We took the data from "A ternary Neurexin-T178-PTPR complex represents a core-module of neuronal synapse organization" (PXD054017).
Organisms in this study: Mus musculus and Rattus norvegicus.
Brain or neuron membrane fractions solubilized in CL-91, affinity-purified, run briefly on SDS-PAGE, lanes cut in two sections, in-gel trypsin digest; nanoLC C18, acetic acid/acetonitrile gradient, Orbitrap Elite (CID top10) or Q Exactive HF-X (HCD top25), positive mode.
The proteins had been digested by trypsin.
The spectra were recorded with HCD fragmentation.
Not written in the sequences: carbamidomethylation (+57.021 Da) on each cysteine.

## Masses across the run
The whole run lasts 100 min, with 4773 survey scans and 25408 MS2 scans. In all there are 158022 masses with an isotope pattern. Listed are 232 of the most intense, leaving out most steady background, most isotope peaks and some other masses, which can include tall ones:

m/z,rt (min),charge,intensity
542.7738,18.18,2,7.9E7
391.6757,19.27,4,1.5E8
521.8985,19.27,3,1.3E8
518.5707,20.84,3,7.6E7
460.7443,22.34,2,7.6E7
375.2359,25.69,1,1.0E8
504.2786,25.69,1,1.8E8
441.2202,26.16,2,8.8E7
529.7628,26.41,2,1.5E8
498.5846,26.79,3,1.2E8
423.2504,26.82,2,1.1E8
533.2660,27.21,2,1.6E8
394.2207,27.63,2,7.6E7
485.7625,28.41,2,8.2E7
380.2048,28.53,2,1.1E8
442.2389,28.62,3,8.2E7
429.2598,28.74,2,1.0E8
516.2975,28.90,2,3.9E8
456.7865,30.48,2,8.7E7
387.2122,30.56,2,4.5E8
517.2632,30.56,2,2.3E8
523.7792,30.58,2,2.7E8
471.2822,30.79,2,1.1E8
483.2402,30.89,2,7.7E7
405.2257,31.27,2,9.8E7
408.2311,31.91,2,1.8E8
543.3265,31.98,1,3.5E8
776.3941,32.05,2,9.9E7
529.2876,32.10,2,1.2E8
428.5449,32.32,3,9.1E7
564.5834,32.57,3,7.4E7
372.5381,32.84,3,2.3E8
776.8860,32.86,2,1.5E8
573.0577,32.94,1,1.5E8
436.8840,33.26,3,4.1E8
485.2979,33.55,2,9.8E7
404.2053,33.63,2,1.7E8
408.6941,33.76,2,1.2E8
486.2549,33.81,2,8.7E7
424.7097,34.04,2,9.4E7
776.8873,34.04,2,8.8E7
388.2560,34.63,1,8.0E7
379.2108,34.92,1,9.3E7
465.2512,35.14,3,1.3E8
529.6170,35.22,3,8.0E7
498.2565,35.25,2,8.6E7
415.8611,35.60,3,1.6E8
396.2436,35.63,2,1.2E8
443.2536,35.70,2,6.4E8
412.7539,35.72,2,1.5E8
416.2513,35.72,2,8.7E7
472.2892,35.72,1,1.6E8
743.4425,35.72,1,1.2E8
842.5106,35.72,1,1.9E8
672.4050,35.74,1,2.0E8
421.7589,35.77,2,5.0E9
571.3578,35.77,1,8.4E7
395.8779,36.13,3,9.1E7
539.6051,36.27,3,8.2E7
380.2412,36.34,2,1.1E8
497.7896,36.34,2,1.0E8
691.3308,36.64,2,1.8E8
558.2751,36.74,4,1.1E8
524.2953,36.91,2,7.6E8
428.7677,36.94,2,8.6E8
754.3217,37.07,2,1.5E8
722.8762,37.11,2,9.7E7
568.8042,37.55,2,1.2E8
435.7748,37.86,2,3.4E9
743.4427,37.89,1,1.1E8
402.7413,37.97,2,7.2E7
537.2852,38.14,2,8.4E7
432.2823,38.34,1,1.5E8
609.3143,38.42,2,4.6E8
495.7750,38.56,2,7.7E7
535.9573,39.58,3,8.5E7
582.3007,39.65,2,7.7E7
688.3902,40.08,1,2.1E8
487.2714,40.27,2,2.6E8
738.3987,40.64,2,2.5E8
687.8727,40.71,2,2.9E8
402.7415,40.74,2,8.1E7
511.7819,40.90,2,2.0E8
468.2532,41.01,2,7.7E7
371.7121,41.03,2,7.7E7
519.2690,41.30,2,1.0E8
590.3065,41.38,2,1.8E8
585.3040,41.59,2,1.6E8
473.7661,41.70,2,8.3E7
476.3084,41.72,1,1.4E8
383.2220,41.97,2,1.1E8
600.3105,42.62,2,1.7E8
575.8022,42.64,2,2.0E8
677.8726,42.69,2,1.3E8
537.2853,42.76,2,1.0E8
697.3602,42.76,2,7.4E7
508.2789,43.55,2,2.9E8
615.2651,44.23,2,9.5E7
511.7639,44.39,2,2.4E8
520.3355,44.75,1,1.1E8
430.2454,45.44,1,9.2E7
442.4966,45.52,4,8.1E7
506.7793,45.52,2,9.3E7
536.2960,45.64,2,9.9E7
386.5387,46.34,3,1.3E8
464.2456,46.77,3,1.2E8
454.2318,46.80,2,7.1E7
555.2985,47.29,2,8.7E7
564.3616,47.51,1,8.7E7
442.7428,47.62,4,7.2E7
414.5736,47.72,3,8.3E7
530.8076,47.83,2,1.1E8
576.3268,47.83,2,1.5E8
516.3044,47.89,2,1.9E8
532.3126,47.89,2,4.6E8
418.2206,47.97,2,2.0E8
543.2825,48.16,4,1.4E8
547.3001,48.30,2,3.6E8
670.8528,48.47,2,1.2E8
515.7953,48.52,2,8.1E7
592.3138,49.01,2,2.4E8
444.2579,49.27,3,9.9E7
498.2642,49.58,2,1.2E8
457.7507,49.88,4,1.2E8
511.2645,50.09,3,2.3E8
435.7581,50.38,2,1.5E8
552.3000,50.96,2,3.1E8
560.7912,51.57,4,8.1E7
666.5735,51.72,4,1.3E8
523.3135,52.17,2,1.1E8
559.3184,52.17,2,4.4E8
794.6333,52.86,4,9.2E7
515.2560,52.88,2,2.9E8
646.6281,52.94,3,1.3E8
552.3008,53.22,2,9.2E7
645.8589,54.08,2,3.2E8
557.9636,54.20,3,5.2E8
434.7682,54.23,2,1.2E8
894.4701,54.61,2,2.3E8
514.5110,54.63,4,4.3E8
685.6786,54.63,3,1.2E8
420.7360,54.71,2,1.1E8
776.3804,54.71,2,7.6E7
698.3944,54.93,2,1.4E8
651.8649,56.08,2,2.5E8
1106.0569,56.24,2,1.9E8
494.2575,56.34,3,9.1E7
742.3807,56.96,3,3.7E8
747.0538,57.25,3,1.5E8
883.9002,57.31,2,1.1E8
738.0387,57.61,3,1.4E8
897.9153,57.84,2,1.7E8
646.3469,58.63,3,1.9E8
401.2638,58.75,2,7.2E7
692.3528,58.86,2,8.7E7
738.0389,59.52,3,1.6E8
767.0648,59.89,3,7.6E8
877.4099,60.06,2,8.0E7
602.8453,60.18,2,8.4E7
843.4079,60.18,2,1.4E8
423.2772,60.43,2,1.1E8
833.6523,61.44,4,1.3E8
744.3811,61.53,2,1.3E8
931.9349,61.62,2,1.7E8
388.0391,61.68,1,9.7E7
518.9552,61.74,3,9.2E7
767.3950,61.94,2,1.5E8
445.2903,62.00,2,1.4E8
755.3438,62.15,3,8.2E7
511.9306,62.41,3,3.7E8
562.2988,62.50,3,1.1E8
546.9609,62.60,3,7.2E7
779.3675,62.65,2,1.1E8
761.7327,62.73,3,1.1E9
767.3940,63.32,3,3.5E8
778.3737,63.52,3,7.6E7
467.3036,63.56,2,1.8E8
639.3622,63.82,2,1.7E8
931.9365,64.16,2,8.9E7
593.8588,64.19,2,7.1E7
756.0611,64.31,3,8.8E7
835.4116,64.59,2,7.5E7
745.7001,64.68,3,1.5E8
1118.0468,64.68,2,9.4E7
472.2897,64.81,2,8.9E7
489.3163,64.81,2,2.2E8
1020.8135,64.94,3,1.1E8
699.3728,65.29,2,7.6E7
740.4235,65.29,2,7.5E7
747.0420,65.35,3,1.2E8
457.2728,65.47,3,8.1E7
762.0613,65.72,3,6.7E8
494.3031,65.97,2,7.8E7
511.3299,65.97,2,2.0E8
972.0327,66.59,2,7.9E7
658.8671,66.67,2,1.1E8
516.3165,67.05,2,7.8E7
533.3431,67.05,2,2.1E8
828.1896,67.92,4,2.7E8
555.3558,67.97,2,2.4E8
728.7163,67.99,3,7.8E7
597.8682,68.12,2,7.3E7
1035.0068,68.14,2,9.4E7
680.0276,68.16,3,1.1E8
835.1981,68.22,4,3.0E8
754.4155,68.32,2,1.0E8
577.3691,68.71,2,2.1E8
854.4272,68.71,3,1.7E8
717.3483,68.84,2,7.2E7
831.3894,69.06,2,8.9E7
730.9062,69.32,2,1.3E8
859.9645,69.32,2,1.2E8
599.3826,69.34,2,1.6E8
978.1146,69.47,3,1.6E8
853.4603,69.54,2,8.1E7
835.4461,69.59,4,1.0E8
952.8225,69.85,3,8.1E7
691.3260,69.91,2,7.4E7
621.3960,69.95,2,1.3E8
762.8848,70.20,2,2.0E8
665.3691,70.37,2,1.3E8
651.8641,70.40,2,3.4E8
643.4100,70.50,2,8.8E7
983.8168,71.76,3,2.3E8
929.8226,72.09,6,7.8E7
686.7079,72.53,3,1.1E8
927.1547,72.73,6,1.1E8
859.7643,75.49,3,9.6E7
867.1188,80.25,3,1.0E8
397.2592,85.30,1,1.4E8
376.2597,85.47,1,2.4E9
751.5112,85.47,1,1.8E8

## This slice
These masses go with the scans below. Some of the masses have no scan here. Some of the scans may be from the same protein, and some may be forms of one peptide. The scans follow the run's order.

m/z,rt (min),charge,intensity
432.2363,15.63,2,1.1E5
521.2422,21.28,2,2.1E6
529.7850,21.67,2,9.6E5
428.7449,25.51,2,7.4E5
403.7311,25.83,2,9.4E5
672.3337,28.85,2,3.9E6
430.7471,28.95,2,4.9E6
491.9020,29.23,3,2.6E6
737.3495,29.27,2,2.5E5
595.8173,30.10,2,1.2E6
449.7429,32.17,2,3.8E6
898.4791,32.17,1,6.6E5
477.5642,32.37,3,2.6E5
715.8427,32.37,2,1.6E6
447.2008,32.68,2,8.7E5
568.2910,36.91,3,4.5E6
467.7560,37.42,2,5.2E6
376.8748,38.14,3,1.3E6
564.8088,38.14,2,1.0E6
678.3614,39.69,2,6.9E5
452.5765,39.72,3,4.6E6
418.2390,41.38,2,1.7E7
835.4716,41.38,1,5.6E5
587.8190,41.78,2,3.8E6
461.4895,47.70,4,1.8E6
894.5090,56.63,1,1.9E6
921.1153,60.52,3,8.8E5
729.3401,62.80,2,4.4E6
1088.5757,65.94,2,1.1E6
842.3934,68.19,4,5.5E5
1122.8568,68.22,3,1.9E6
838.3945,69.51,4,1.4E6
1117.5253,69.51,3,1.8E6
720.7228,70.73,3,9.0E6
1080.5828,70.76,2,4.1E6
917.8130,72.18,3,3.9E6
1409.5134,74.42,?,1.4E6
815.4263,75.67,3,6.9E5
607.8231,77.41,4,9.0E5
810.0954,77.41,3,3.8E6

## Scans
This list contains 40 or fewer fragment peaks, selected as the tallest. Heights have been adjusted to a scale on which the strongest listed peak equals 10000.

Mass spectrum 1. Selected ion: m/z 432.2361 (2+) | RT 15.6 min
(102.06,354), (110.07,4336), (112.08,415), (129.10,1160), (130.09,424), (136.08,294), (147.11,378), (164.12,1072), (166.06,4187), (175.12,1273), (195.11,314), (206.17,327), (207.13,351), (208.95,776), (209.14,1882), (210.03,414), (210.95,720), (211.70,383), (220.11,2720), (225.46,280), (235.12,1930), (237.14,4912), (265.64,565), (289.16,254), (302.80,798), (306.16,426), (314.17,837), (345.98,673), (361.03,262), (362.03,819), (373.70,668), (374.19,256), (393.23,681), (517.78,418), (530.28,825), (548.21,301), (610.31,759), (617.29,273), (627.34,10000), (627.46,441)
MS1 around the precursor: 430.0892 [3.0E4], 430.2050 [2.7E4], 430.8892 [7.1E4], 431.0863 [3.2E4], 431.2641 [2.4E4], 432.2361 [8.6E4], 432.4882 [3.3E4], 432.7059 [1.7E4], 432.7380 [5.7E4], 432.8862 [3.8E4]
Call: VHPHAFR, 0.95
Source protein: Reticulon-4 receptor (Rtn4r, Q99M75, Rattus norvegicus)
Identified fragments: 110.07 immonium H, 175.12 y1, 207.13 internal HP-CO, 209.14 a2, 235.12 internal HP, 237.14 b2, 265.64 y4++, 306.16 internal PHA, 314.17 y5++, 374.19 y6-NH3++, 393.23 y3, 530.28 y4, 610.31 y5-NH3, 627.34 y5

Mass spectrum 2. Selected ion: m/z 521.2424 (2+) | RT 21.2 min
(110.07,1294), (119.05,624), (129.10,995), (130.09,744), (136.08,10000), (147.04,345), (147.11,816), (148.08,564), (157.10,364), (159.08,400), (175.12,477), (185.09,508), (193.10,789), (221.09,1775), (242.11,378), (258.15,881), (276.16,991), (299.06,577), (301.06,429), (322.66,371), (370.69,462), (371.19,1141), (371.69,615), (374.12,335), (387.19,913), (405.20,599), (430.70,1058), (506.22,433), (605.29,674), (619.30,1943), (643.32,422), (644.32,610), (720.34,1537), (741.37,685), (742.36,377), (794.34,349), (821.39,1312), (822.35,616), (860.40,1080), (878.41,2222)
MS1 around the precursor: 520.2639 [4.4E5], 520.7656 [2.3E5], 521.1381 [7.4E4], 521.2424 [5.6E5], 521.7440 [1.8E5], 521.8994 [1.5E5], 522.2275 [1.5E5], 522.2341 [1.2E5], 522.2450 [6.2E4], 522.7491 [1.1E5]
Call: YGTTVDEEK, 0.99
Source protein: Teneurin-4 (Tenm4, Q3UHK6, Mus musculus)
Identified fragments: 129.10 y1-H2O, 130.09 y1-NH3, 136.08 immonium Y, 147.11 y1, 159.08 internal GT, 193.10 a2, 221.09 b2, 258.15 y2-H2O, 276.16 y2, 374.12 internal DEE, 387.19 y3-H2O, 405.20 y3, 430.70 y8-H2O++, 619.30 y5, 720.34 y6, 821.39 y7, 860.40 y8-H2O, 878.41 y8

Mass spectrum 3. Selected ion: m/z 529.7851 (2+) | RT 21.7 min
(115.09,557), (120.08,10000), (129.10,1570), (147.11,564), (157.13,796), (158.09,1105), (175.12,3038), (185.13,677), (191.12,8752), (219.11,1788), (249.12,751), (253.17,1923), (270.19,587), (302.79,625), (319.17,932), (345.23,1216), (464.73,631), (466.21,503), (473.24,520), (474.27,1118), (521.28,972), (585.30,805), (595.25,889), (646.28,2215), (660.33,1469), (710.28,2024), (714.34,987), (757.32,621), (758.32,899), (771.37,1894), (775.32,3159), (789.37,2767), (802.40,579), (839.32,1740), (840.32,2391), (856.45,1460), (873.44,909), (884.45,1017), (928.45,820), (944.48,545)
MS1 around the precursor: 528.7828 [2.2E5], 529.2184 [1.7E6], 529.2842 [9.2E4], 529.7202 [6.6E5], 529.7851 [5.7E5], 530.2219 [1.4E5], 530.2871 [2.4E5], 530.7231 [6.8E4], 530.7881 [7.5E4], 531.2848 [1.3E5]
Call: LREGEEGLR, 0.99
Source protein: Teneurin-4 (Tenm4, Q3UHK6, Mus musculus)
Identified fragments: 158.09 y1-NH3, 175.12 y1, 253.17 b2-NH3, 270.19 b2, 345.23 y3, 464.73 y8-NH3++, 473.24 y8++, 474.27 y4, 585.30 b5, 660.33 y6, 714.34 b6, 771.37 b7, 789.37 y7, 856.45 a8, 884.45 b8, 928.45 y8-NH3
Apparently also in the isolation window: AFEDEM(+15.99)SGR [z=2] - 219.11 b2, 319.17 y3, 466.21 y4, 595.25 y5, 710.28 y6, 839.32 y7

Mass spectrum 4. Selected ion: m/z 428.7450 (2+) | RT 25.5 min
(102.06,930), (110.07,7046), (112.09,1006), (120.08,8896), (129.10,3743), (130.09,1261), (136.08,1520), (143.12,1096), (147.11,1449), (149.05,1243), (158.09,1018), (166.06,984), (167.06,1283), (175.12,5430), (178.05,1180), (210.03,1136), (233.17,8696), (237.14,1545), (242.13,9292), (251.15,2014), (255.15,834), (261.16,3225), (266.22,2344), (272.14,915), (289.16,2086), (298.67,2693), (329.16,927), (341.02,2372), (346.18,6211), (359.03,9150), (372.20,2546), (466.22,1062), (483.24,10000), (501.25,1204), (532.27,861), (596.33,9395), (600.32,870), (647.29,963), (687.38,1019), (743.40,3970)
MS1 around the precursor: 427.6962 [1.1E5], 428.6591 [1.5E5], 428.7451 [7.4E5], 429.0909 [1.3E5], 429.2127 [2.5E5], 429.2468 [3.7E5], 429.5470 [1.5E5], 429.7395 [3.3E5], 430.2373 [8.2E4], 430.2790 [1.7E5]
Call: IFLHGNR, 0.50; or LFLHGNR, 0.50
The sequence fits with Ile and with Leu.
Source protein: Reticulon-4 receptor (Rtn4r, Q99M75, Rattus norvegicus) (or a close relative)
Identified fragments for the leading candidate: 110.07 immonium H, 112.09 immonium R-NH3, 120.08 immonium F, 158.09 y1-NH3, 175.12 y1, 233.17 a2, 242.13 y4++, 251.15 internal LH, 261.16 b2, 272.14 y2-NH3, 289.16 y2, 298.67 y5++, 329.16 y3-NH3, 346.18 y3, 372.20 y6++, 466.22 y4-NH3, 483.24 y4, 596.33 y5, 743.40 y6

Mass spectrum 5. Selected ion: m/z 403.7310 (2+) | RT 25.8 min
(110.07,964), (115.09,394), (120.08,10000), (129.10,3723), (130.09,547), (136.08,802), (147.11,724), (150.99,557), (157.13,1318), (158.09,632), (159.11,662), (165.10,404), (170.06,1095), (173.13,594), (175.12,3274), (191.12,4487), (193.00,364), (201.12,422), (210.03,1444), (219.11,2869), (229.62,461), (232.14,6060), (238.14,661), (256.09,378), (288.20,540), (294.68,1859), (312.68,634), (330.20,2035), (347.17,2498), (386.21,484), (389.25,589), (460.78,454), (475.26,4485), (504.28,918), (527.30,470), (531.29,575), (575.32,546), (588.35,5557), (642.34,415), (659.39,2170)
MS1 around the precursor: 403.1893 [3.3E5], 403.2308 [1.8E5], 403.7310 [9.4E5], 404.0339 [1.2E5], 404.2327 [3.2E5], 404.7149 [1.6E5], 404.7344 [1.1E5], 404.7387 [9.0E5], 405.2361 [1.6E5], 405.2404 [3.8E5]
Call: FALKDGR, 0.99
Source protein: Teneurin-4 (Tenm4, Q3UHK6, Mus musculus)
Identified fragments: 120.08 immonium F, 158.09 y1-NH3, 175.12 y1, 191.12 a2, 219.11 b2, 229.62 y4-NH3++, 232.14 y2, 238.14 y4++, 294.68 y5++, 330.20 y6++, 347.17 y3, 475.26 y4, 575.32 b5, 588.35 y5, 659.39 y6

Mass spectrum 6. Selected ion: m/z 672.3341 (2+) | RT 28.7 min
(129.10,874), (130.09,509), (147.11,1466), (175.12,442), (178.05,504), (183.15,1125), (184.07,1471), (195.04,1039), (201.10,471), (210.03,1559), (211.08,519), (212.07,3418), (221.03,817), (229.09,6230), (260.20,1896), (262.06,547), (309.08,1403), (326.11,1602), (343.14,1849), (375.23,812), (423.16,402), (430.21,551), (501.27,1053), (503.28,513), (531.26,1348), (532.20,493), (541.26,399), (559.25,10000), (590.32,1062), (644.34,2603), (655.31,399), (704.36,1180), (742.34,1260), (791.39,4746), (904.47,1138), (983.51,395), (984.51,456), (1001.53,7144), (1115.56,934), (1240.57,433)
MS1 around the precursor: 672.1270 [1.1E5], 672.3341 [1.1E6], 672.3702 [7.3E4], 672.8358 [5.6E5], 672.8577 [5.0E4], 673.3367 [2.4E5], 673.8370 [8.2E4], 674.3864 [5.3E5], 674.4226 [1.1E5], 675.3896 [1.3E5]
Call: NNNPISNSQDIK, 0.99
Source protein: Teneurin-4 (Tenm4, Q3UHK6, Mus musculus)
Identified fragments: 129.10 y1-H2O, 130.09 y1-NH3, 147.11 y1, 201.10 a2, 211.08 b2-H2O, 212.07 b2-NH3, 229.09 b2, 260.20 y2, 326.11 b3-NH3, 343.14 b3, 375.23 y3, 423.16 b4-NH3, 501.27 y9++, 503.28 y4, 590.32 y5, 704.36 y6, 791.39 y7, 904.47 y8, 983.51 y9-H2O, 984.51 y9-NH3, 1001.53 y9, 1115.56 y10

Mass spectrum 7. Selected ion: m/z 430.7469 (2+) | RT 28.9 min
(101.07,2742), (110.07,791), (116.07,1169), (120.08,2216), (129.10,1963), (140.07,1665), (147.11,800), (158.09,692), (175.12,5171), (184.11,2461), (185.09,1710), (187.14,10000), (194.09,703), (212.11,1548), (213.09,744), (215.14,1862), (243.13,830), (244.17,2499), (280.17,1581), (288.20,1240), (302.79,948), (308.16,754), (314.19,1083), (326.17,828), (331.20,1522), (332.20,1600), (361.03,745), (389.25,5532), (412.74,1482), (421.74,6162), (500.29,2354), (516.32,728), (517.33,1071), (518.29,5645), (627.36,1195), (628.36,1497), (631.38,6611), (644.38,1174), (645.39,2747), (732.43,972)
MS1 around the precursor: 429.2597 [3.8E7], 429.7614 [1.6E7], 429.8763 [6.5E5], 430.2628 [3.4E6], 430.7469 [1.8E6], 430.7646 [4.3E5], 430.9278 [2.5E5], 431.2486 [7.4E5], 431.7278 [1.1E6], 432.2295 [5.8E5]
Call: QTLETIR, 0.99
Source protein: Teneurin-4 (Tenm4, Q3UHK6, Mus musculus)
Identified fragments: 101.07 a1, 158.09 y1-NH3, 175.12 y1, 187.14 internal TL-CO, 212.11 b2-H2O, 213.09 b2-NH3, 215.14 internal TL, 243.13 internal LE, 288.20 y2, 326.17 b3-NH3, 389.25 y3, 421.74 prec-H2O++, 500.29 y4-H2O, 518.29 y4, 631.38 y5, 732.43 y6

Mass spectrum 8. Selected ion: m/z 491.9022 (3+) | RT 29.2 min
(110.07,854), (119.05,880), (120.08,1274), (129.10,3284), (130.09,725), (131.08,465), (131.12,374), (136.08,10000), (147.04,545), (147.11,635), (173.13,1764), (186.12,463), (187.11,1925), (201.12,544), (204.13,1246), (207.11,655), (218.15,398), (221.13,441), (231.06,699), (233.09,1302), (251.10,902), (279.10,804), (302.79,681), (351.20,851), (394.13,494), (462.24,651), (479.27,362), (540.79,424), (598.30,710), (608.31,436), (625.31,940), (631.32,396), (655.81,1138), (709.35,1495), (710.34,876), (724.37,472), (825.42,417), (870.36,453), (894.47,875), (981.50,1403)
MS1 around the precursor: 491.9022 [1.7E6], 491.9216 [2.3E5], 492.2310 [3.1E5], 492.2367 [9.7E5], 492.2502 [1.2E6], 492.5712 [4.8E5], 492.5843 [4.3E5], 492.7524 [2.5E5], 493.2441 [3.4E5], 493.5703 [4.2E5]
Call: YDDVSGKTEQFGK, 0.99
Source protein: Teneurin-4 (Tenm4, Q3UHK6, Mus musculus)
Identified fragments: 120.08 immonium F, 129.10 y1-H2O, 130.09 y1-NH3, 136.08 immonium Y, 147.11 y1, 186.12 y2-H2O, 187.11 y2-NH3, 204.13 y2, 231.06 internal DD, 251.10 a2, 279.10 b2, 351.20 y3, 394.13 b3, 462.24 y4-NH3, 479.27 y4, 540.79 y10++, 598.30 y11++, 608.31 y5, 655.81 y12++, 709.35 y6, 894.47 y8, 981.50 y9

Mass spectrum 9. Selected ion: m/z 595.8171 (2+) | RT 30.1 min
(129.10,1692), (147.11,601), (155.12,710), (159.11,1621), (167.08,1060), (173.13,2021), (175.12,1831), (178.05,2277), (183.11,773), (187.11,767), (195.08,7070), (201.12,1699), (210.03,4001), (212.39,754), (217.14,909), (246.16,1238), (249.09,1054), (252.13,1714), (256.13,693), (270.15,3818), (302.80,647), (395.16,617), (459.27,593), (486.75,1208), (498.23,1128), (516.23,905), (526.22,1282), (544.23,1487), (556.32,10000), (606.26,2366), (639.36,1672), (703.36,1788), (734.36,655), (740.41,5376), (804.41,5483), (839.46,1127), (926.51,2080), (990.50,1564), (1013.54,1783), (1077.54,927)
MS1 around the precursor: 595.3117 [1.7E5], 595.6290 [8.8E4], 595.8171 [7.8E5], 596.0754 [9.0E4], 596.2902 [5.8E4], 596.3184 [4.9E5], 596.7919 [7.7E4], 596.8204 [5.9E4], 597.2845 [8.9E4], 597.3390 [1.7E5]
Call: LSSVTM(+15.99)PNVAR, 0.99
Source protein: Teneurin-4 (Tenm4, Q3UHK6, Mus musculus)
Identified fragments: 159.11 internal SV-CO, 173.13 a2, 175.12 y1, 183.11 b2-H2O, 187.11 internal SV, 201.12 b2, 246.16 y2, 249.09 internal TM(+15.99), 270.15 b3-H2O, 459.27 y4, 486.75 y9-H2O++, 556.32 y5, 639.36 y6-CH4SO, 703.36 y6, 740.41 y7-CH4SO, 804.41 y7, 926.51 y9-CH4SO, 990.50 y9, 1013.54 y10-CH4SO, 1077.54 y10

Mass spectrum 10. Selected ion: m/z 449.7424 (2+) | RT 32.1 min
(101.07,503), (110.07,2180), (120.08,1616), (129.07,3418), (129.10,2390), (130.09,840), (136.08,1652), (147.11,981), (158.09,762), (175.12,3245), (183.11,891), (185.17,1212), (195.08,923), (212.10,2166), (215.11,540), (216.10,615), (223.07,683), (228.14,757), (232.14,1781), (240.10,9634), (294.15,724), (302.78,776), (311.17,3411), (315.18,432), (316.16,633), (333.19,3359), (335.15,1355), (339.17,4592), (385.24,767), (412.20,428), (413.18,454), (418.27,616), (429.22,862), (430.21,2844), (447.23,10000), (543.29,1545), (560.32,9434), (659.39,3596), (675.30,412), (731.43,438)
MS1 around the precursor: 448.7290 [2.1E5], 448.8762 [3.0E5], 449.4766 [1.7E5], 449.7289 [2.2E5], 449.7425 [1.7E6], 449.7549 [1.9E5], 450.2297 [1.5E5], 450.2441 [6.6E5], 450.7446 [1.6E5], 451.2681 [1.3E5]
Call: (-17.03)-QQVLNTGR, 0.99
Source protein: Teneurin-4 (Tenm4, Q3UHK6, Mus musculus)
Identified fragments: 101.07 immonium Q, 158.09 y1-NH3, 175.12 y1, 212.10 a2, 215.11 y2-NH3, 216.10 internal NT, 223.07 b2-NH3, 228.14 internal QV, 232.14 y2, 240.10 b2, 311.17 a3, 315.18 y3-H2O, 316.16 y3-NH3, 333.19 y3, 339.17 b3, 429.22 y4-H2O, 430.21 y4-NH3, 447.23 y4, 543.29 y5-NH3, 560.32 y5, 659.39 y6

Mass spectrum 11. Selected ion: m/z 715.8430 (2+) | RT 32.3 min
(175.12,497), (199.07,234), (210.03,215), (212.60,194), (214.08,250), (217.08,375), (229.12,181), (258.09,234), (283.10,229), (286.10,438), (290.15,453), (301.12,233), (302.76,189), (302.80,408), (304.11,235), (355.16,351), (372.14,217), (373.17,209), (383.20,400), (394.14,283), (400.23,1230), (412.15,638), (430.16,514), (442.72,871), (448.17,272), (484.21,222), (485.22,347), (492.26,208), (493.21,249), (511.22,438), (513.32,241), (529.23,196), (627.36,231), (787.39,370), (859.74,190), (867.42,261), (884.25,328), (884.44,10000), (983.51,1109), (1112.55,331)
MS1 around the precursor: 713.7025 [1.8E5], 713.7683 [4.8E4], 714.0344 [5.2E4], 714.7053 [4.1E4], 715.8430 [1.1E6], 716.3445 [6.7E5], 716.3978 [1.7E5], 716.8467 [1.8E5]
Call: GSSSEVPCNLPQR, 0.99
Source protein: Reticulon-4 receptor (Rtn4r, Q99M75, Rattus norvegicus)
Identified fragments: 175.12 y1, 199.07 internal SE-H2O, 214.08 b3-H2O, 217.08 internal SE, 229.12 internal EV, 258.09 internal PC, 286.10 internal SSE-H2O, 301.12 b4-H2O, 304.11 internal SSE, 372.14 internal PCN, 383.20 y3-NH3, 400.23 y3, 430.16 b5-H2O, 442.72 y7++, 448.17 b5, 485.22 internal PCNL, 492.26 y8++, 513.32 y4, 529.23 b6-H2O, 627.36 y5, 787.39 y6, 867.42 y7-NH3, 884.44 y7, 983.51 y8, 1112.55 y9

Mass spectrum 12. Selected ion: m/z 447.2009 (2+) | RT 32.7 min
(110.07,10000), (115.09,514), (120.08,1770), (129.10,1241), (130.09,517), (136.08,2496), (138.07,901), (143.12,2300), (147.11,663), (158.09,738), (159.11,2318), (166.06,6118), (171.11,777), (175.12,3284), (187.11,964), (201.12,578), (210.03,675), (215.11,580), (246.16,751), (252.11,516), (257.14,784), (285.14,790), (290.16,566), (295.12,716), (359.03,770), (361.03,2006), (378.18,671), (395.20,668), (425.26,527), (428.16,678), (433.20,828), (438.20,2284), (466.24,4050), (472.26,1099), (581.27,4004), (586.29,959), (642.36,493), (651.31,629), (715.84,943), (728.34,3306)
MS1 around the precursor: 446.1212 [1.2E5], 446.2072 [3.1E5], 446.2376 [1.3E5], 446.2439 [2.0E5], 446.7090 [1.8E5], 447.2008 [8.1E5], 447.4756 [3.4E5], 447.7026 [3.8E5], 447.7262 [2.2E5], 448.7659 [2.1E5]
Call: (+27.99)-HFDAYGR, 0.90
Source protein: Teneurin-4 (Tenm4, Q3UHK6, Mus musculus)
Identified fragments: 110.07 immonium H, 120.08 immonium F, 136.08 immonium Y, 138.07 a1, 158.09 y1-NH3, 166.06 b1, 175.12 y1, 215.11 y2-NH3, 285.14 a2, 295.12 b2-H2O, 378.18 y3-NH3, 395.20 y3, 428.16 b3, 438.20 prec-H2O++, 466.24 y4, 581.27 y5, 728.34 y6

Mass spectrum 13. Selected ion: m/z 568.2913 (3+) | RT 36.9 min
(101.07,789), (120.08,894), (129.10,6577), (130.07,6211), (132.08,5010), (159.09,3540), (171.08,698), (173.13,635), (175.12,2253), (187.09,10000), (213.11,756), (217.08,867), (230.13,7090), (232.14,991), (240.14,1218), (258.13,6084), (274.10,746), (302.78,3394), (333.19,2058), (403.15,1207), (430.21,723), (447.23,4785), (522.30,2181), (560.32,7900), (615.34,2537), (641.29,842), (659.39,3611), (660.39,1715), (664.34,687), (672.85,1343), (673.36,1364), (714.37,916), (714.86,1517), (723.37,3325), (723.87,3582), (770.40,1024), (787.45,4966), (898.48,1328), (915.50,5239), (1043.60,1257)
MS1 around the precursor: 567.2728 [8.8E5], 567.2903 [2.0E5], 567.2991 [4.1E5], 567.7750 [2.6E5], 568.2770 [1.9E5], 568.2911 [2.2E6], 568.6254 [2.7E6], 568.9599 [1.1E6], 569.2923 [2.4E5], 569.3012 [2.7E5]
Relative to scan 10, this peptide measures about 804.38 Da heavier. Recurring here: scan 10's y1, y2, y3, y4 and y5.
Call: AWTDGEKQQVLNTGR, 0.99
Source protein: Teneurin-4 (Tenm4, Q3UHK6, Mus musculus)
Identified fragments: 101.07 immonium Q, 159.09 immonium W, 175.12 y1, 217.08 internal TD, 230.13 a2, 232.14 y2, 258.13 b2, 274.10 internal TDG, 333.19 y3, 403.15 internal TDGE, 430.21 y4-NH3, 447.23 y4, 522.30 y9++, 560.32 y5, 615.34 y11++, 664.34 y12-NH3++, 672.85 y12++, 673.36 y12++ isotope, 714.37 y13-H2O++, 714.86 y13-NH3++, 723.37 y13++, 723.87 y13++ isotope, 787.45 y7, 898.48 y8-NH3, 915.50 y8, 1043.60 y9

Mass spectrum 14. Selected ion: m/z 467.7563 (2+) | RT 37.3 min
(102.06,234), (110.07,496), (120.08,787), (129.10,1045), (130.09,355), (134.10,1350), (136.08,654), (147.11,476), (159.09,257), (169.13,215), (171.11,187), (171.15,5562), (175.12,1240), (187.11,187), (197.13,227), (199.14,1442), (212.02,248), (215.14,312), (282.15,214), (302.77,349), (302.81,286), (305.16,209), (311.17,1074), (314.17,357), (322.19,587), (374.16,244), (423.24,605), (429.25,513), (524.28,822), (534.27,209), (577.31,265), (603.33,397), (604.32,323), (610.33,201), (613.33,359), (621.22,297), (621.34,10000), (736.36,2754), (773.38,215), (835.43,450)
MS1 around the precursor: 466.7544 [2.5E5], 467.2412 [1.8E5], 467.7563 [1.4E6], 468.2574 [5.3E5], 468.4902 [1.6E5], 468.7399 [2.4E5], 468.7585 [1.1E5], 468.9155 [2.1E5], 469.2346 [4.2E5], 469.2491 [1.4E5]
Call: VVDPTTFR, 0.99
Source protein: Reticulon-4 receptor (Rtn4r, Q99M75, Rattus norvegicus)
Identified fragments: 120.08 immonium F, 171.15 a2, 175.12 y1, 199.14 b2, 305.16 y2-NH3, 311.17 y5++, 314.17 b3, 322.19 y2, 423.24 y3, 524.28 y4, 603.33 y5-H2O, 604.32 y5-NH3, 621.34 y5, 736.36 y6, 835.43 y7

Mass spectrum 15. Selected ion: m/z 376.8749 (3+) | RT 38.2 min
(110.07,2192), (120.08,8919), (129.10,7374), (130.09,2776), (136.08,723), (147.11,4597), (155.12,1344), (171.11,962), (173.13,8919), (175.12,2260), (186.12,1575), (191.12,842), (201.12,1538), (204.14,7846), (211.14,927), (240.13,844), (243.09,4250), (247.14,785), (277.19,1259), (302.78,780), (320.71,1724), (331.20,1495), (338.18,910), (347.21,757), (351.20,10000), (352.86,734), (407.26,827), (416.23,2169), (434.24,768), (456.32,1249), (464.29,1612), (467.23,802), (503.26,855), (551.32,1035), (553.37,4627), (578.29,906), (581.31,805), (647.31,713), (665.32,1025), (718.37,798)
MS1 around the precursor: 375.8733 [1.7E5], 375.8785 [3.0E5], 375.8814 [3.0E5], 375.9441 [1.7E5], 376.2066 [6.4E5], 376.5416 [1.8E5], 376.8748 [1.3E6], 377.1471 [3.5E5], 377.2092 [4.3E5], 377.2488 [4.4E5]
Call: KFASSGSIFGK, 0.99
Source protein: Teneurin-4 (Tenm4, Q3UHK6, Mus musculus)
Identified fragments: 120.08 immonium F, 129.10 y1-H2O, 130.09 y1-NH3, 147.11 y1, 173.13 internal SI-CO, 186.12 y2-H2O, 201.12 internal SI, 204.14 y2, 347.21 b3, 351.20 y3, 416.23 b4-H2O, 434.24 b4, 464.29 y4, 503.26 b5-H2O, 551.32 y5, 578.29 b6, 647.31 b7-H2O

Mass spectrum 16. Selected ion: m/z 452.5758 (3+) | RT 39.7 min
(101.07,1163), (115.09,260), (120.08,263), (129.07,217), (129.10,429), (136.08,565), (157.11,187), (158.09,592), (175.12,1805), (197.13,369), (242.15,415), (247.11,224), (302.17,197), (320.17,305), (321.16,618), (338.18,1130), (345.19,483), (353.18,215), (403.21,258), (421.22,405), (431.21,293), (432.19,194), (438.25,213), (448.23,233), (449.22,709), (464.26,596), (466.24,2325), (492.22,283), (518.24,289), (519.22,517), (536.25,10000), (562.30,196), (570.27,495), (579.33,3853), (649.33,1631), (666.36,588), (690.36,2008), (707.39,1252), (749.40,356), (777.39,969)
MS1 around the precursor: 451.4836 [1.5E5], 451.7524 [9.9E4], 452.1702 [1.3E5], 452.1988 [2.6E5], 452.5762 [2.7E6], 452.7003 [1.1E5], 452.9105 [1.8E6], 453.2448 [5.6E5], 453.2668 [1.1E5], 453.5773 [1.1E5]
Call: RYTDIQLQYR, 0.99
Source protein: Teneurin-4 (Tenm4, Q3UHK6, Mus musculus)
Identified fragments: 101.07 immonium Q, 136.08 immonium Y, 157.11 y1-H2O, 158.09 y1-NH3, 175.12 y1, 242.15 internal IQ, 320.17 b2, 321.16 y2-NH3, 338.18 y2, 403.21 b3-H2O, 421.22 b3, 448.23 y3-H2O, 449.22 y3-NH3, 466.24 y3, 518.24 b4-H2O, 519.22 b4-NH3, 536.25 b4, 562.30 y4-NH3, 579.33 y4, 649.33 b5, 690.36 y5-NH3, 707.39 y5, 749.40 a6, 777.39 b6

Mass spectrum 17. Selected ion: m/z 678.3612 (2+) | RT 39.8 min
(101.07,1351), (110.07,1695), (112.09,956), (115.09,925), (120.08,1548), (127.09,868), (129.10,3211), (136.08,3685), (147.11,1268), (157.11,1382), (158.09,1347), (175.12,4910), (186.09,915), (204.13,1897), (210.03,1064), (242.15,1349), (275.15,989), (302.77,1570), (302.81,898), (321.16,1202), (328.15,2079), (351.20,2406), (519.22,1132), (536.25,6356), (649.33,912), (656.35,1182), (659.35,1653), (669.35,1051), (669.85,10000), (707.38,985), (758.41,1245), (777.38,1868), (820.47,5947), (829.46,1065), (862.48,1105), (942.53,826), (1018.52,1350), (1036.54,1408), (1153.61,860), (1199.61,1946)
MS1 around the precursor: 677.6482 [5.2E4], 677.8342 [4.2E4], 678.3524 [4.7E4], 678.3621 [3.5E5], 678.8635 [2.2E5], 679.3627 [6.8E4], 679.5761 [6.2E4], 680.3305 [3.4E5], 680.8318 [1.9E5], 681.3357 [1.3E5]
Same neutral mass as scan 16, at another charge and at about the same time. Shared peaks include scan 16's b4, b5, b6, y1 and y5.
Call: RYTDIQLQYR, 0.99
Source protein: Teneurin-4 (Tenm4, Q3UHK6, Mus musculus)
Identified fragments: 101.07 immonium Q, 112.09 immonium R-NH3, 136.08 immonium Y, 157.11 y1-H2O, 158.09 y1-NH3, 175.12 y1, 242.15 internal IQ, 321.16 y2-NH3, 519.22 b4-NH3, 536.25 b4, 649.33 b5, 669.35 prec-H2O++, 669.85 prec-NH3++, 707.38 y5, 777.38 b6, 820.47 y6, 1018.52 b8, 1036.54 y8, 1199.61 y9

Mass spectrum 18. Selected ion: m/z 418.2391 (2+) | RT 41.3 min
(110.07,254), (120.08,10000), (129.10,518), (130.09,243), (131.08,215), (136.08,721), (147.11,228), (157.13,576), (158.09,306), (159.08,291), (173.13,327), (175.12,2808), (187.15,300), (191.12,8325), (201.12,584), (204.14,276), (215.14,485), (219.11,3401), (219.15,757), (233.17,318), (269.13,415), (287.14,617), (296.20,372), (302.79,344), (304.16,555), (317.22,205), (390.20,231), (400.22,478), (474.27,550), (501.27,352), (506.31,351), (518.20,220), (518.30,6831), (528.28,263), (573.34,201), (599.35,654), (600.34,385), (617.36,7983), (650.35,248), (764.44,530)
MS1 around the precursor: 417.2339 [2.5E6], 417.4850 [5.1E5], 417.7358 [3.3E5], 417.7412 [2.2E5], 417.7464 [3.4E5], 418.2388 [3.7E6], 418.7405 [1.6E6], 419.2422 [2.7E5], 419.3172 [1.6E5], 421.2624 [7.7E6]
Call: AFVTLER, 0.99
Source protein: Teneurin-4 (Tenm4, Q3UHK6, Mus musculus)
Identified fragments: 120.08 immonium F, 158.09 y1-NH3, 173.13 internal VT-CO, 175.12 y1, 187.15 internal TL-CO, 191.12 a2, 201.12 internal VT, 215.14 internal TL, 219.11 b2, 287.14 y2-NH3, 304.16 y2, 400.22 y3-NH3, 501.27 y4-NH3, 518.30 y4, 599.35 y5-H2O, 600.34 y5-NH3, 617.36 y5, 764.44 y6

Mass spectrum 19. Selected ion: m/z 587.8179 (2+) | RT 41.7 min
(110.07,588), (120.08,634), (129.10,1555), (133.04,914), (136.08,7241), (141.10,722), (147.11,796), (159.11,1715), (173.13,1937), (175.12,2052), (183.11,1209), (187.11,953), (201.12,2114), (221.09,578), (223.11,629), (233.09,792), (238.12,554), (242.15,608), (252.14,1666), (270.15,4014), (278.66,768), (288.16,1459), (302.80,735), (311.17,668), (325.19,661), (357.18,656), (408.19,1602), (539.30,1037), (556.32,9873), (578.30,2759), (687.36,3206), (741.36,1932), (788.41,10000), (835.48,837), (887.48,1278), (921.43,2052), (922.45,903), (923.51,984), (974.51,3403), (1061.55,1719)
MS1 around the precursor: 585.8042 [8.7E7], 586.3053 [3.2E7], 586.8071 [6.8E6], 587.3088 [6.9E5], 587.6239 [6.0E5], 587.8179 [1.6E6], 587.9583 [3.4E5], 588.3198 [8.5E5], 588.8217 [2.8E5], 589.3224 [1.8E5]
Against scan 9, the neutral mass is about 16.00 Da lighter. Shared peaks include scan 9's b2, y1 and y5. Shifted by that mass: scan 9's y6 to 687.36, y7 to 788.41, y9 to 974.51, y10 to 1061.55.
Call: LSSVTMPNVAR, 0.99
Source protein: Teneurin-4 (Tenm4, Q3UHK6, Mus musculus)
Identified fragments: 159.11 internal SV-CO, 173.13 a2, 175.12 y1, 183.11 b2-H2O, 187.11 internal SV, 201.12 b2, 233.09 internal TM, 270.15 b3-H2O, 278.66 y5++, 288.16 b3, 311.17 internal PNV, 539.30 y5-NH3, 556.32 y5, 687.36 y6, 788.41 y7, 887.48 y8, 974.51 y9, 1061.55 y10

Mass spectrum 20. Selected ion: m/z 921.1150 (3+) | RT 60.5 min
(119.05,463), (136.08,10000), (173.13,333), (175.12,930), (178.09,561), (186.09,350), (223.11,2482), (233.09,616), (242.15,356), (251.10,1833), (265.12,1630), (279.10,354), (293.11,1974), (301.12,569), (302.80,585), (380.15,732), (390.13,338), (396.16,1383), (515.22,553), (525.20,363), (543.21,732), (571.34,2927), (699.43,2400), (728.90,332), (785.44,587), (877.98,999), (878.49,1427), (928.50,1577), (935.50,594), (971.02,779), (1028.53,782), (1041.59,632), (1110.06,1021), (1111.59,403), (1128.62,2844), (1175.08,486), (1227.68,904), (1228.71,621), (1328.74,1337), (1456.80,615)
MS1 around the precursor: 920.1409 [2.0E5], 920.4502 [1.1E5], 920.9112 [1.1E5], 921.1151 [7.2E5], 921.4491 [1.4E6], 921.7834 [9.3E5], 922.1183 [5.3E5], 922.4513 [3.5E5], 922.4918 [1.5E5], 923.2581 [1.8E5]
Call: YSYEYDADGQLQTVSINDKPLWR, 0.99
Source protein: Teneurin-4 (Tenm4, Q3UHK6, Mus musculus)
Identified fragments: 136.08 immonium Y, 175.12 y1, 186.09 internal GQ, 223.11 a2, 233.09 b2-H2O, 242.15 internal QL, 251.10 b2, 265.12 internal YE-CO, 279.10 internal YD, 293.11 internal YE, 301.12 internal DGQ, 380.15 internal SYE, 396.16 b3-H2O, 515.22 a4, 525.20 b4-H2O, 543.21 b4, 571.34 y4, 699.43 y5, 728.90 y12++, 785.44 y13++, 877.98 y15++, 878.49 y15++ isotope, 928.50 y7, 935.50 y16++, 971.02 y17++, 1028.53 y18++, 1041.59 y8, 1110.06 y19++, 1111.59 y9-NH3, 1128.62 y9, 1227.68 y10, 1328.74 y11, 1456.80 y12

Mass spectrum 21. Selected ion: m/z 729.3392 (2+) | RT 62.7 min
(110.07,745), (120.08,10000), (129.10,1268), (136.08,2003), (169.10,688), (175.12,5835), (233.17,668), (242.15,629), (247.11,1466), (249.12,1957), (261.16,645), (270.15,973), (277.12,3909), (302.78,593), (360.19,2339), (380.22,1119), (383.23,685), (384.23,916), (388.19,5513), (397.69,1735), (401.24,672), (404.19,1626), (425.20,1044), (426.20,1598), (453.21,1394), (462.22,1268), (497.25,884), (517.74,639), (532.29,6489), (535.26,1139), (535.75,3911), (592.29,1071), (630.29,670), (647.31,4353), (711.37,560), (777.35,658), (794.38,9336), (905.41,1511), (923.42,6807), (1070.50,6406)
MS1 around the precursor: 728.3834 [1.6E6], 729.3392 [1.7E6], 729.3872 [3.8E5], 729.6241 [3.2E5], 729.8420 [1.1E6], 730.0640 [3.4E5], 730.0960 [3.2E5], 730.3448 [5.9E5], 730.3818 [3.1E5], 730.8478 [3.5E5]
Call: (-17.03)-QYIFEFDKNDR, 0.99
Source protein: Teneurin-4 (Tenm4, Q3UHK6, Mus musculus)
Identified fragments: 120.08 immonium F, 136.08 immonium Y, 175.12 y1, 233.17 internal IF-CO, 247.11 a2, 249.12 internal FE-CO, 261.16 internal IF, 277.12 internal FE, 360.19 a3, 388.19 b3, 397.69 y6++, 404.19 y3, 453.21 y7-H2O++, 462.22 y7++, 532.29 y4, 535.26 b4, 535.75 y8++, 592.29 y9++, 630.29 y5-NH3, 647.31 y5, 777.35 y6-NH3, 794.38 y6, 905.41 y7-H2O, 923.42 y7, 1070.50 y8

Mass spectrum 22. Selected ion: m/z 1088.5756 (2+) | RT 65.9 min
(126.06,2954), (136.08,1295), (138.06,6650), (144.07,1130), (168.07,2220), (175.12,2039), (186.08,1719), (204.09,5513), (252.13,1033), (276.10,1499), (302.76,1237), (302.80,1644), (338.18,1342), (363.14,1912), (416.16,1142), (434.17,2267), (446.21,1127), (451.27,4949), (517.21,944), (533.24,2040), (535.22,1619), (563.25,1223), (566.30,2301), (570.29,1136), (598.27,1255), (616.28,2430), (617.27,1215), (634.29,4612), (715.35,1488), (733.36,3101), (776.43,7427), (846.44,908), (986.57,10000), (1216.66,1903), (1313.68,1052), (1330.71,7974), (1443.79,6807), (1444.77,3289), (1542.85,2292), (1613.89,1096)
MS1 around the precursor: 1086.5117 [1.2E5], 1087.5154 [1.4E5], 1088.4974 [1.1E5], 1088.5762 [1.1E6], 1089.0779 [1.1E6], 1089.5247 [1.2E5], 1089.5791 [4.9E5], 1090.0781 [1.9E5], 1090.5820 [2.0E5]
Call: VTSM(+15.99)QAVINETPLPIDLYR, 0.99
Source protein: Teneurin-4 (Tenm4, Q3UHK6, Mus musculus) (or a close relative)
Identified fragments: 136.08 immonium Y, 175.12 y1, 276.10 internal M(+15.99)Q, 338.18 y2, 363.14 internal SM(+15.99)Q, 434.17 internal SM(+15.99)QA, 446.21 internal M(+15.99)QAV, 451.27 y3, 563.25 b5, 566.30 y4, 570.29 b6-CH4SO, 616.28 b6-H2O, 617.27 b6-NH3, 634.29 b6, 715.35 b7-H2O, 733.36 b7, 776.43 y6, 846.44 b8, 986.57 y8, 1216.66 y10, 1313.68 y11-NH3, 1330.71 y11, 1443.79 y12, 1542.85 y13, 1613.89 y14

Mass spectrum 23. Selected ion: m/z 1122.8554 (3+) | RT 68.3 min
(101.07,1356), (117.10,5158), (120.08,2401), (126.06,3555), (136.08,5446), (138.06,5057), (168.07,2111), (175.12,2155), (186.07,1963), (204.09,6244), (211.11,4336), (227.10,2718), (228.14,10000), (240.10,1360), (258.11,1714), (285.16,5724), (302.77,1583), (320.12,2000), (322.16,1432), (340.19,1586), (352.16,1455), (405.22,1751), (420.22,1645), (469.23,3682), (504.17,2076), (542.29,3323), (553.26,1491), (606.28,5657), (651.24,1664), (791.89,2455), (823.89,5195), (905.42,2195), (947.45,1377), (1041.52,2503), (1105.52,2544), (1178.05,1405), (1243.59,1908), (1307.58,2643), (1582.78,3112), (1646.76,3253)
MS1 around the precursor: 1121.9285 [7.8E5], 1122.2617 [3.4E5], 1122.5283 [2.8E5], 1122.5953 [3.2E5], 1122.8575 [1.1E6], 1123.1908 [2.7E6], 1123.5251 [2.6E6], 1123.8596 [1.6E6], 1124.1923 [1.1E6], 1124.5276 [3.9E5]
Call: VQGYDGFFVTSVEQYPELSDSANNIHFM(+15.99)R, 0.90
Source protein: Teneurin-4 (Tenm4, Q3UHK6, Mus musculus)
Identified fragments: 101.07 immonium Q, 120.08 immonium F, 136.08 immonium Y, 175.12 y1, 211.11 b2-NH3, 227.10 internal PE, 228.14 b2, 240.10 internal EQ-H2O, 258.11 internal EQ, 285.16 b3, 320.12 internal DGF, 322.16 y2, 340.19 internal PEL, 352.16 internal GFF, 405.22 y3-CH4SO, 469.23 y3, 542.29 y4-CH4SO, 553.26 y9++, 606.28 y4, 791.89 y14-CH4SO++, 823.89 y14++, 905.42 y15++, 947.45 y7, 1105.52 y9, 1243.59 y11-CH4SO, 1307.58 y11, 1646.76 y14

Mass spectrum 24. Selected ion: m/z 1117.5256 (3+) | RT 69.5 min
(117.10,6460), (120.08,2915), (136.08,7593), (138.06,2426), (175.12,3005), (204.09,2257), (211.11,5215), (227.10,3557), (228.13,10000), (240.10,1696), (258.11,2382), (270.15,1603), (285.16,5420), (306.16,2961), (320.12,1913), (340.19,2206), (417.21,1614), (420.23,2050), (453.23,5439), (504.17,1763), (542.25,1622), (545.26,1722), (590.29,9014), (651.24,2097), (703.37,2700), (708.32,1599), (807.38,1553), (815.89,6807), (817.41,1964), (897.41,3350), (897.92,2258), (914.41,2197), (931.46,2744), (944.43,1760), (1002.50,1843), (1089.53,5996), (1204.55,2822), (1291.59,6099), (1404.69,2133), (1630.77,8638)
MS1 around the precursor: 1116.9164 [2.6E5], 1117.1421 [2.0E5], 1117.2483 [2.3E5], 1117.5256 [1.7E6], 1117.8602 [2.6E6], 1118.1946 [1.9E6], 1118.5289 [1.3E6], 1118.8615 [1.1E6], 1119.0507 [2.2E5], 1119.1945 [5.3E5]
Against scan 23, this peptide measures about 15.99 Da lighter. Recurring here: that scan's b2, b3 and y1. Shifted by that mass: scan 23's y2 to 306.16, y3 to 453.23, y4 to 590.29, y7 to 931.46, y9 to 1089.53.
Call: VQGYDGFFVTSVEQYPELSDSANNIHFMR, 0.99
Source protein: Teneurin-4 (Tenm4, Q3UHK6, Mus musculus)
Identified fragments: 120.08 immonium F, 136.08 immonium Y, 175.12 y1, 211.11 b2-NH3, 227.10 internal PE, 228.13 b2, 240.10 internal EQ-H2O, 258.11 internal EQ, 285.16 b3, 306.16 y2, 320.12 internal DGF, 340.19 internal PEL, 453.23 y3, 542.25 internal PELSD, 545.26 y9++, 590.29 y4, 703.37 y5, 807.38 y14-NH3++, 815.89 y14++, 817.41 y6, 897.41 y15++, 914.41 b8, 931.46 y7, 1002.50 y8, 1089.53 y9, 1204.55 y10, 1291.59 y11, 1404.69 y12, 1630.77 y14

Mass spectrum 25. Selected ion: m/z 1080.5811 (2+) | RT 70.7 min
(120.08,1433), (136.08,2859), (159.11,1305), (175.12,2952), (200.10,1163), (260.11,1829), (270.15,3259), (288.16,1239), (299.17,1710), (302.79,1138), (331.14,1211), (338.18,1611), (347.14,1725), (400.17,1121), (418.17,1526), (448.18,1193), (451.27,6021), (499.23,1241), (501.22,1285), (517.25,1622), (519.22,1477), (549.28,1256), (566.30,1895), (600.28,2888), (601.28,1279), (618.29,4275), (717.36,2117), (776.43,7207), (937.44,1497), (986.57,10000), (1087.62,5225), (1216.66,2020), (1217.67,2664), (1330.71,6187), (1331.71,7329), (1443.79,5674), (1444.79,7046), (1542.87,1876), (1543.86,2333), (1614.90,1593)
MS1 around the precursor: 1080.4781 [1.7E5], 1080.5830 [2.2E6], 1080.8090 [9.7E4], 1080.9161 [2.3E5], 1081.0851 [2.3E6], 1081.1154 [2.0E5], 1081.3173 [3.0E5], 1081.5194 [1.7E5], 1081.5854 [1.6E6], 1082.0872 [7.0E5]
Against scan 22, this peptide measures about 15.99 Da lighter. Shared peaks include scan 22's y3, y4, y6, y8, y10, y11, y12 and y13. Shifted by that mass: that scan's b6 to 618.29, b7 to 717.36.
Call: VTSMQAVINETPLPIDLYR, 0.99
Source protein: Teneurin-4 (Tenm4, Q3UHK6, Mus musculus) (or a close relative)
Identified fragments: 136.08 immonium Y, 175.12 y1, 200.10 internal QA, 260.11 internal MQ, 270.15 b3-H2O, 288.16 b3, 299.17 internal QAV, 331.14 internal MQA, 338.18 y2, 347.14 internal SMQ, 448.18 internal TSMQ, 451.27 y3, 549.28 y4-NH3, 566.30 y4, 600.28 b6-H2O, 618.29 b6, 717.36 b7, 776.43 y6, 986.57 y8, 1087.62 y9, 1216.66 y10, 1217.67 y10 isotope, 1330.71 y11, 1331.71 y11 isotope, 1443.79 y12, 1444.79 y12 isotope, 1542.87 y13

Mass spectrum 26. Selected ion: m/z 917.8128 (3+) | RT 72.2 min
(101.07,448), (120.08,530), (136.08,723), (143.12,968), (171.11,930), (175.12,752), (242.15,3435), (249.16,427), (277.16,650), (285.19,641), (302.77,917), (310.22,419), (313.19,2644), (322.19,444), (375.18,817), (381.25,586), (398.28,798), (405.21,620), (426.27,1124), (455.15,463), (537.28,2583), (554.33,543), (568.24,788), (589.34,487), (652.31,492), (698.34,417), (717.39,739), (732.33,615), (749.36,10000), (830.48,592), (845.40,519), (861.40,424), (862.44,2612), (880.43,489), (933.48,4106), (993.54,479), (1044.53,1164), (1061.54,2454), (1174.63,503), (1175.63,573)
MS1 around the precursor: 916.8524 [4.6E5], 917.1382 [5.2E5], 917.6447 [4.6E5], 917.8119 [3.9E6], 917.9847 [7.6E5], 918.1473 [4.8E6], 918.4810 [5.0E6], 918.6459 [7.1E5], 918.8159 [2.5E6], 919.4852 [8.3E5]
Call: GLAALQYLYLQDNNLQALPDNTFR, 0.99
Source protein: Reticulon-4 receptor (Rtn4r, Q99M75, Rattus norvegicus)
Identified fragments: 101.07 immonium Q, 120.08 immonium F, 136.08 immonium Y, 143.12 a2, 171.11 b2, 175.12 y1, 242.15 b3, 249.16 internal YL-CO, 277.16 internal YL, 285.19 a4, 313.19 b4, 322.19 y2, 375.18 y6++, 398.28 a5, 405.21 internal LQY, 426.27 b5, 537.28 y4, 554.33 b6, 652.31 y5, 717.39 b7, 732.33 y6-NH3, 749.36 y6, 830.48 b8, 862.44 y7, 933.48 y8, 993.54 b9, 1061.54 y9, 1174.63 y10, 1175.63 y10 isotope

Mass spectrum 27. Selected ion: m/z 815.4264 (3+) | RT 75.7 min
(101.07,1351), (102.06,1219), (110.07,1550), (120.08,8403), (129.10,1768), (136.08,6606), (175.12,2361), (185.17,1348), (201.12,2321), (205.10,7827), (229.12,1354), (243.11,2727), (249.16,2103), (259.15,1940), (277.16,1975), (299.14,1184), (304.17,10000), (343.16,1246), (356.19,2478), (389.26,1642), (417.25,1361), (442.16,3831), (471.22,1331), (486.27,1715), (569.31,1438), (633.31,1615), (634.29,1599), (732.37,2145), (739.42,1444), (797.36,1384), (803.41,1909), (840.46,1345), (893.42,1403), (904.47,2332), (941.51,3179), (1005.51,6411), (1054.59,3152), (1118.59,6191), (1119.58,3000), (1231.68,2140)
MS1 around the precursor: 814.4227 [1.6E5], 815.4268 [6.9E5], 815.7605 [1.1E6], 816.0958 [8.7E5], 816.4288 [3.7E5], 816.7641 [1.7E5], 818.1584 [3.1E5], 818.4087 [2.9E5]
Call: FGVIYYDINQIITTAVM(+15.99)THTK, 0.99
Source protein: Teneurin-4 (Tenm4, Q3UHK6, Mus musculus)
Identified fragments: 101.07 immonium Q, 110.07 immonium H, 120.08 immonium F, 129.10 y1-H2O, 136.08 immonium Y, 201.12 internal DI-CO, 205.10 b2, 229.12 internal DI, 243.11 internal NQ, 249.16 internal IY-CO, 277.16 internal IY, 304.17 b3, 343.16 internal DIN, 356.19 internal INQ, 389.26 a4, 417.25 b4, 442.16 internal YYD, 471.22 internal DINQ, 486.27 y4, 569.31 y5-CH4SO, 633.31 y5, 732.37 y6, 739.42 y7-CH4SO, 803.41 y7, 840.46 y8-CH4SO, 904.47 y8, 941.51 y9-CH4SO, 1005.51 y9, 1054.59 y10-CH4SO, 1118.59 y10, 1231.68 y11

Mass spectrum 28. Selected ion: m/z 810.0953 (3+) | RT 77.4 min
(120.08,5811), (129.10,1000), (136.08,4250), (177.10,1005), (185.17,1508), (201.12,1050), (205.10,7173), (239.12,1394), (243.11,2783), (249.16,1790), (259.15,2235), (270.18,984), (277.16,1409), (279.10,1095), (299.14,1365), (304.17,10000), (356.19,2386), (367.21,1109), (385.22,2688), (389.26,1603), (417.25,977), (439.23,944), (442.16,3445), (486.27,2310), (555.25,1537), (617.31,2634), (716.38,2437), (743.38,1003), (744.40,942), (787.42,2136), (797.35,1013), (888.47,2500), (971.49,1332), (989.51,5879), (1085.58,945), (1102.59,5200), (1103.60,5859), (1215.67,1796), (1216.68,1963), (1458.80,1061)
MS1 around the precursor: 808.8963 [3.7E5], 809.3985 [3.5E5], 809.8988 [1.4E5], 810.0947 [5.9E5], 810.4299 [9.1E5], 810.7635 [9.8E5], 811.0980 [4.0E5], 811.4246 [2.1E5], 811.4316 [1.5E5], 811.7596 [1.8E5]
Relative to scan 27, this peptide measures about 15.99 Da lighter. The peaks in common include scan 27's b2, b3, b4 and y4. Moved by the same mass: scan 27's y5 to 617.31, y6 to 716.38, y7 to 787.42, y8 to 888.47, y9 to 989.51.
Call: FGVIYYDINQIITTAVMTHTK, 0.99
Source protein: Teneurin-4 (Tenm4, Q3UHK6, Mus musculus)
Identified fragments: 120.08 immonium F, 129.10 y1-H2O, 136.08 immonium Y, 177.10 a2, 205.10 b2, 239.12 internal TH, 243.11 internal NQ, 249.16 internal IY-CO, 270.18 internal GVI, 277.16 internal IY, 279.10 internal YD, 304.17 b3, 356.19 internal INQ, 367.21 y3-H2O, 385.22 y3, 389.26 a4, 417.25 b4, 442.16 internal YYD, 486.27 y4, 555.25 internal IYYD, 617.31 y5, 716.38 y6, 743.38 b6, 787.42 y7, 888.47 y8, 971.49 b8, 989.51 y9, 1102.59 y10, 1103.60 y10 isotope, 1215.67 y11, 1216.68 y11 isotope

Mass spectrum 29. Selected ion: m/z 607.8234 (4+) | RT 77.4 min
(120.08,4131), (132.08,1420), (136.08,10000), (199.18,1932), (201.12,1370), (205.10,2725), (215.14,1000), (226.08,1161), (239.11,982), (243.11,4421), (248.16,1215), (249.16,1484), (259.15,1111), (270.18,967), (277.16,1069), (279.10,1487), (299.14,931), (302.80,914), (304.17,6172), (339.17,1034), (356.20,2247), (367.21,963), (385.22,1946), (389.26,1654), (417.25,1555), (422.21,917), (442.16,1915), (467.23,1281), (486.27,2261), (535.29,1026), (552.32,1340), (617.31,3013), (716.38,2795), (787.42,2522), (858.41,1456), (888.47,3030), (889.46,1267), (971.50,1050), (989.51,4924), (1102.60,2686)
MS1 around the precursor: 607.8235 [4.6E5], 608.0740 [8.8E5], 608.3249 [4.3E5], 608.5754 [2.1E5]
Same neutral mass as scan 28, in a different charge state and at about the same time. Recurring here: that scan's y3, y4, y5, y6, y7, y8, y9 and y10.
Call: FGVIYYDINQIITTAVMTHTK, 0.99
Source protein: Teneurin-4 (Tenm4, Q3UHK6, Mus musculus)
Identified fragments: 120.08 immonium F, 136.08 immonium Y, 205.10 b2, 215.14 internal IT, 239.11 internal TH, 243.11 internal NQ, 248.16 y2, 249.16 internal IY-CO, 270.18 internal GVI, 277.16 internal IY, 279.10 internal YD, 304.17 b3, 356.20 internal INQ, 367.21 y3-H2O, 385.22 y3, 389.26 a4, 417.25 b4, 442.16 internal YYD, 486.27 y4, 617.31 y5, 716.38 y6, 787.42 y7, 858.41 b7, 888.47 y8, 971.50 b8, 989.51 y9, 1102.60 y10

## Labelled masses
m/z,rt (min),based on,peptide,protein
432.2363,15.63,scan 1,VHPHAFR,Rtn4r
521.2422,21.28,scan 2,YGTTVDEEK,Tenm4
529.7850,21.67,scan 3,LREGEEGLR,Tenm4
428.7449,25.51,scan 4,IFLHGNR (I or L uncertain),Rtn4r (or a close relative)
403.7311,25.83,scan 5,FALKDGR,Tenm4
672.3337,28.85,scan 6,NNNPISNSQDIK,Tenm4
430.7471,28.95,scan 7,QTLETIR,Tenm4
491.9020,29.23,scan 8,YDDVSGKTEQFGK,Tenm4
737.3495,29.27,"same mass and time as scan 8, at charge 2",YDDVSGKTEQFGK,Tenm4
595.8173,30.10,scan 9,LSSVTM(+15.99)PNVAR,Tenm4
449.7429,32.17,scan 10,(-17.03)-QQVLNTGR,Tenm4
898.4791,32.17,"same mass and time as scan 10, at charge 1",(-17.03)-QQVLNTGR,Tenm4
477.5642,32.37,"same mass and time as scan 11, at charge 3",GSSSEVPCNLPQR,Rtn4r
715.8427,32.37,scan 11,GSSSEVPCNLPQR,Rtn4r
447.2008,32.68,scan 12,(+27.99)-HFDAYGR,Tenm4
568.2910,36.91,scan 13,AWTDGEKQQVLNTGR,Tenm4
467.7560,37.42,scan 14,VVDPTTFR,Rtn4r
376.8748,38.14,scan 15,KFASSGSIFGK,Tenm4
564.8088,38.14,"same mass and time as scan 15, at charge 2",KFASSGSIFGK,Tenm4
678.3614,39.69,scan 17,RYTDIQLQYR,Tenm4
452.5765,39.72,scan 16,RYTDIQLQYR,Tenm4
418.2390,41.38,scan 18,AFVTLER,Tenm4
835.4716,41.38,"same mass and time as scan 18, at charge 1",AFVTLER,Tenm4
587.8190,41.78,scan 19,LSSVTMPNVAR,Tenm4
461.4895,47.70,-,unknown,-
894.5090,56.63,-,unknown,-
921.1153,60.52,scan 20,YSYEYDADGQLQTVSINDKPLWR,Tenm4
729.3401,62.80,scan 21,(-17.03)-QYIFEFDKNDR,Tenm4
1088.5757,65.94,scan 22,VTSM(+15.99)QAVINETPLPIDLYR,Tenm4 (or a close relative)
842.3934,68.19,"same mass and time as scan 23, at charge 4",VQGYDGFFVTSVEQYPELSDSANNIHFM(+15.99)R,Tenm4
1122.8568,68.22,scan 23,VQGYDGFFVTSVEQYPELSDSANNIHFM(+15.99)R,Tenm4
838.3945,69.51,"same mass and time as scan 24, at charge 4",VQGYDGFFVTSVEQYPELSDSANNIHFMR,Tenm4
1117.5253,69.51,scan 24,VQGYDGFFVTSVEQYPELSDSANNIHFMR,Tenm4
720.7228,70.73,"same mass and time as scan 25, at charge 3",VTSMQAVINETPLPIDLYR,Tenm4 (or a close relative)
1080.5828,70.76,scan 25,VTSMQAVINETPLPIDLYR,Tenm4 (or a close relative)
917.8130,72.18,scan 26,GLAALQYLYLQDNNLQALPDNTFR,Rtn4r
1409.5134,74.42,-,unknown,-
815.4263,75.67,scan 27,FGVIYYDINQIITTAVM(+15.99)THTK,Tenm4
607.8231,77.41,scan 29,FGVIYYDINQIITTAVMTHTK,Tenm4
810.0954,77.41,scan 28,FGVIYYDINQIITTAVMTHTK,Tenm4

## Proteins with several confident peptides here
- Scans 1, 4, 11, 14 and 26: 5 peptides of Reticulon-4 receptor (Rtn4r, Q99M75, Rattus norvegicus). These scans cover residues 62-68, 120-127, 152-175, 217-223 and 280-292 of its 473 residues. 1 of the peptides could also come from a close relative.
- Scans 2, 3, 5, 6, 7, 8, 9, 10, 12, 13, 15, 16, 17, 18, 19, 20, 21, 22, 23, 24, 25, 27, 28 and 29: 18 peptides of Teneurin-4 (Tenm4, Q3UHK6, Mus musculus). These scans cover residues 1944-1972, 2093-2152, 2194-2216, 2456-2467, 2534-2540, 2560-2570, 2574-2580, 2664-2673, 2681-2689 and 2712-2764 of its 2771 residues. 1 of the peptides could also come from a close relative.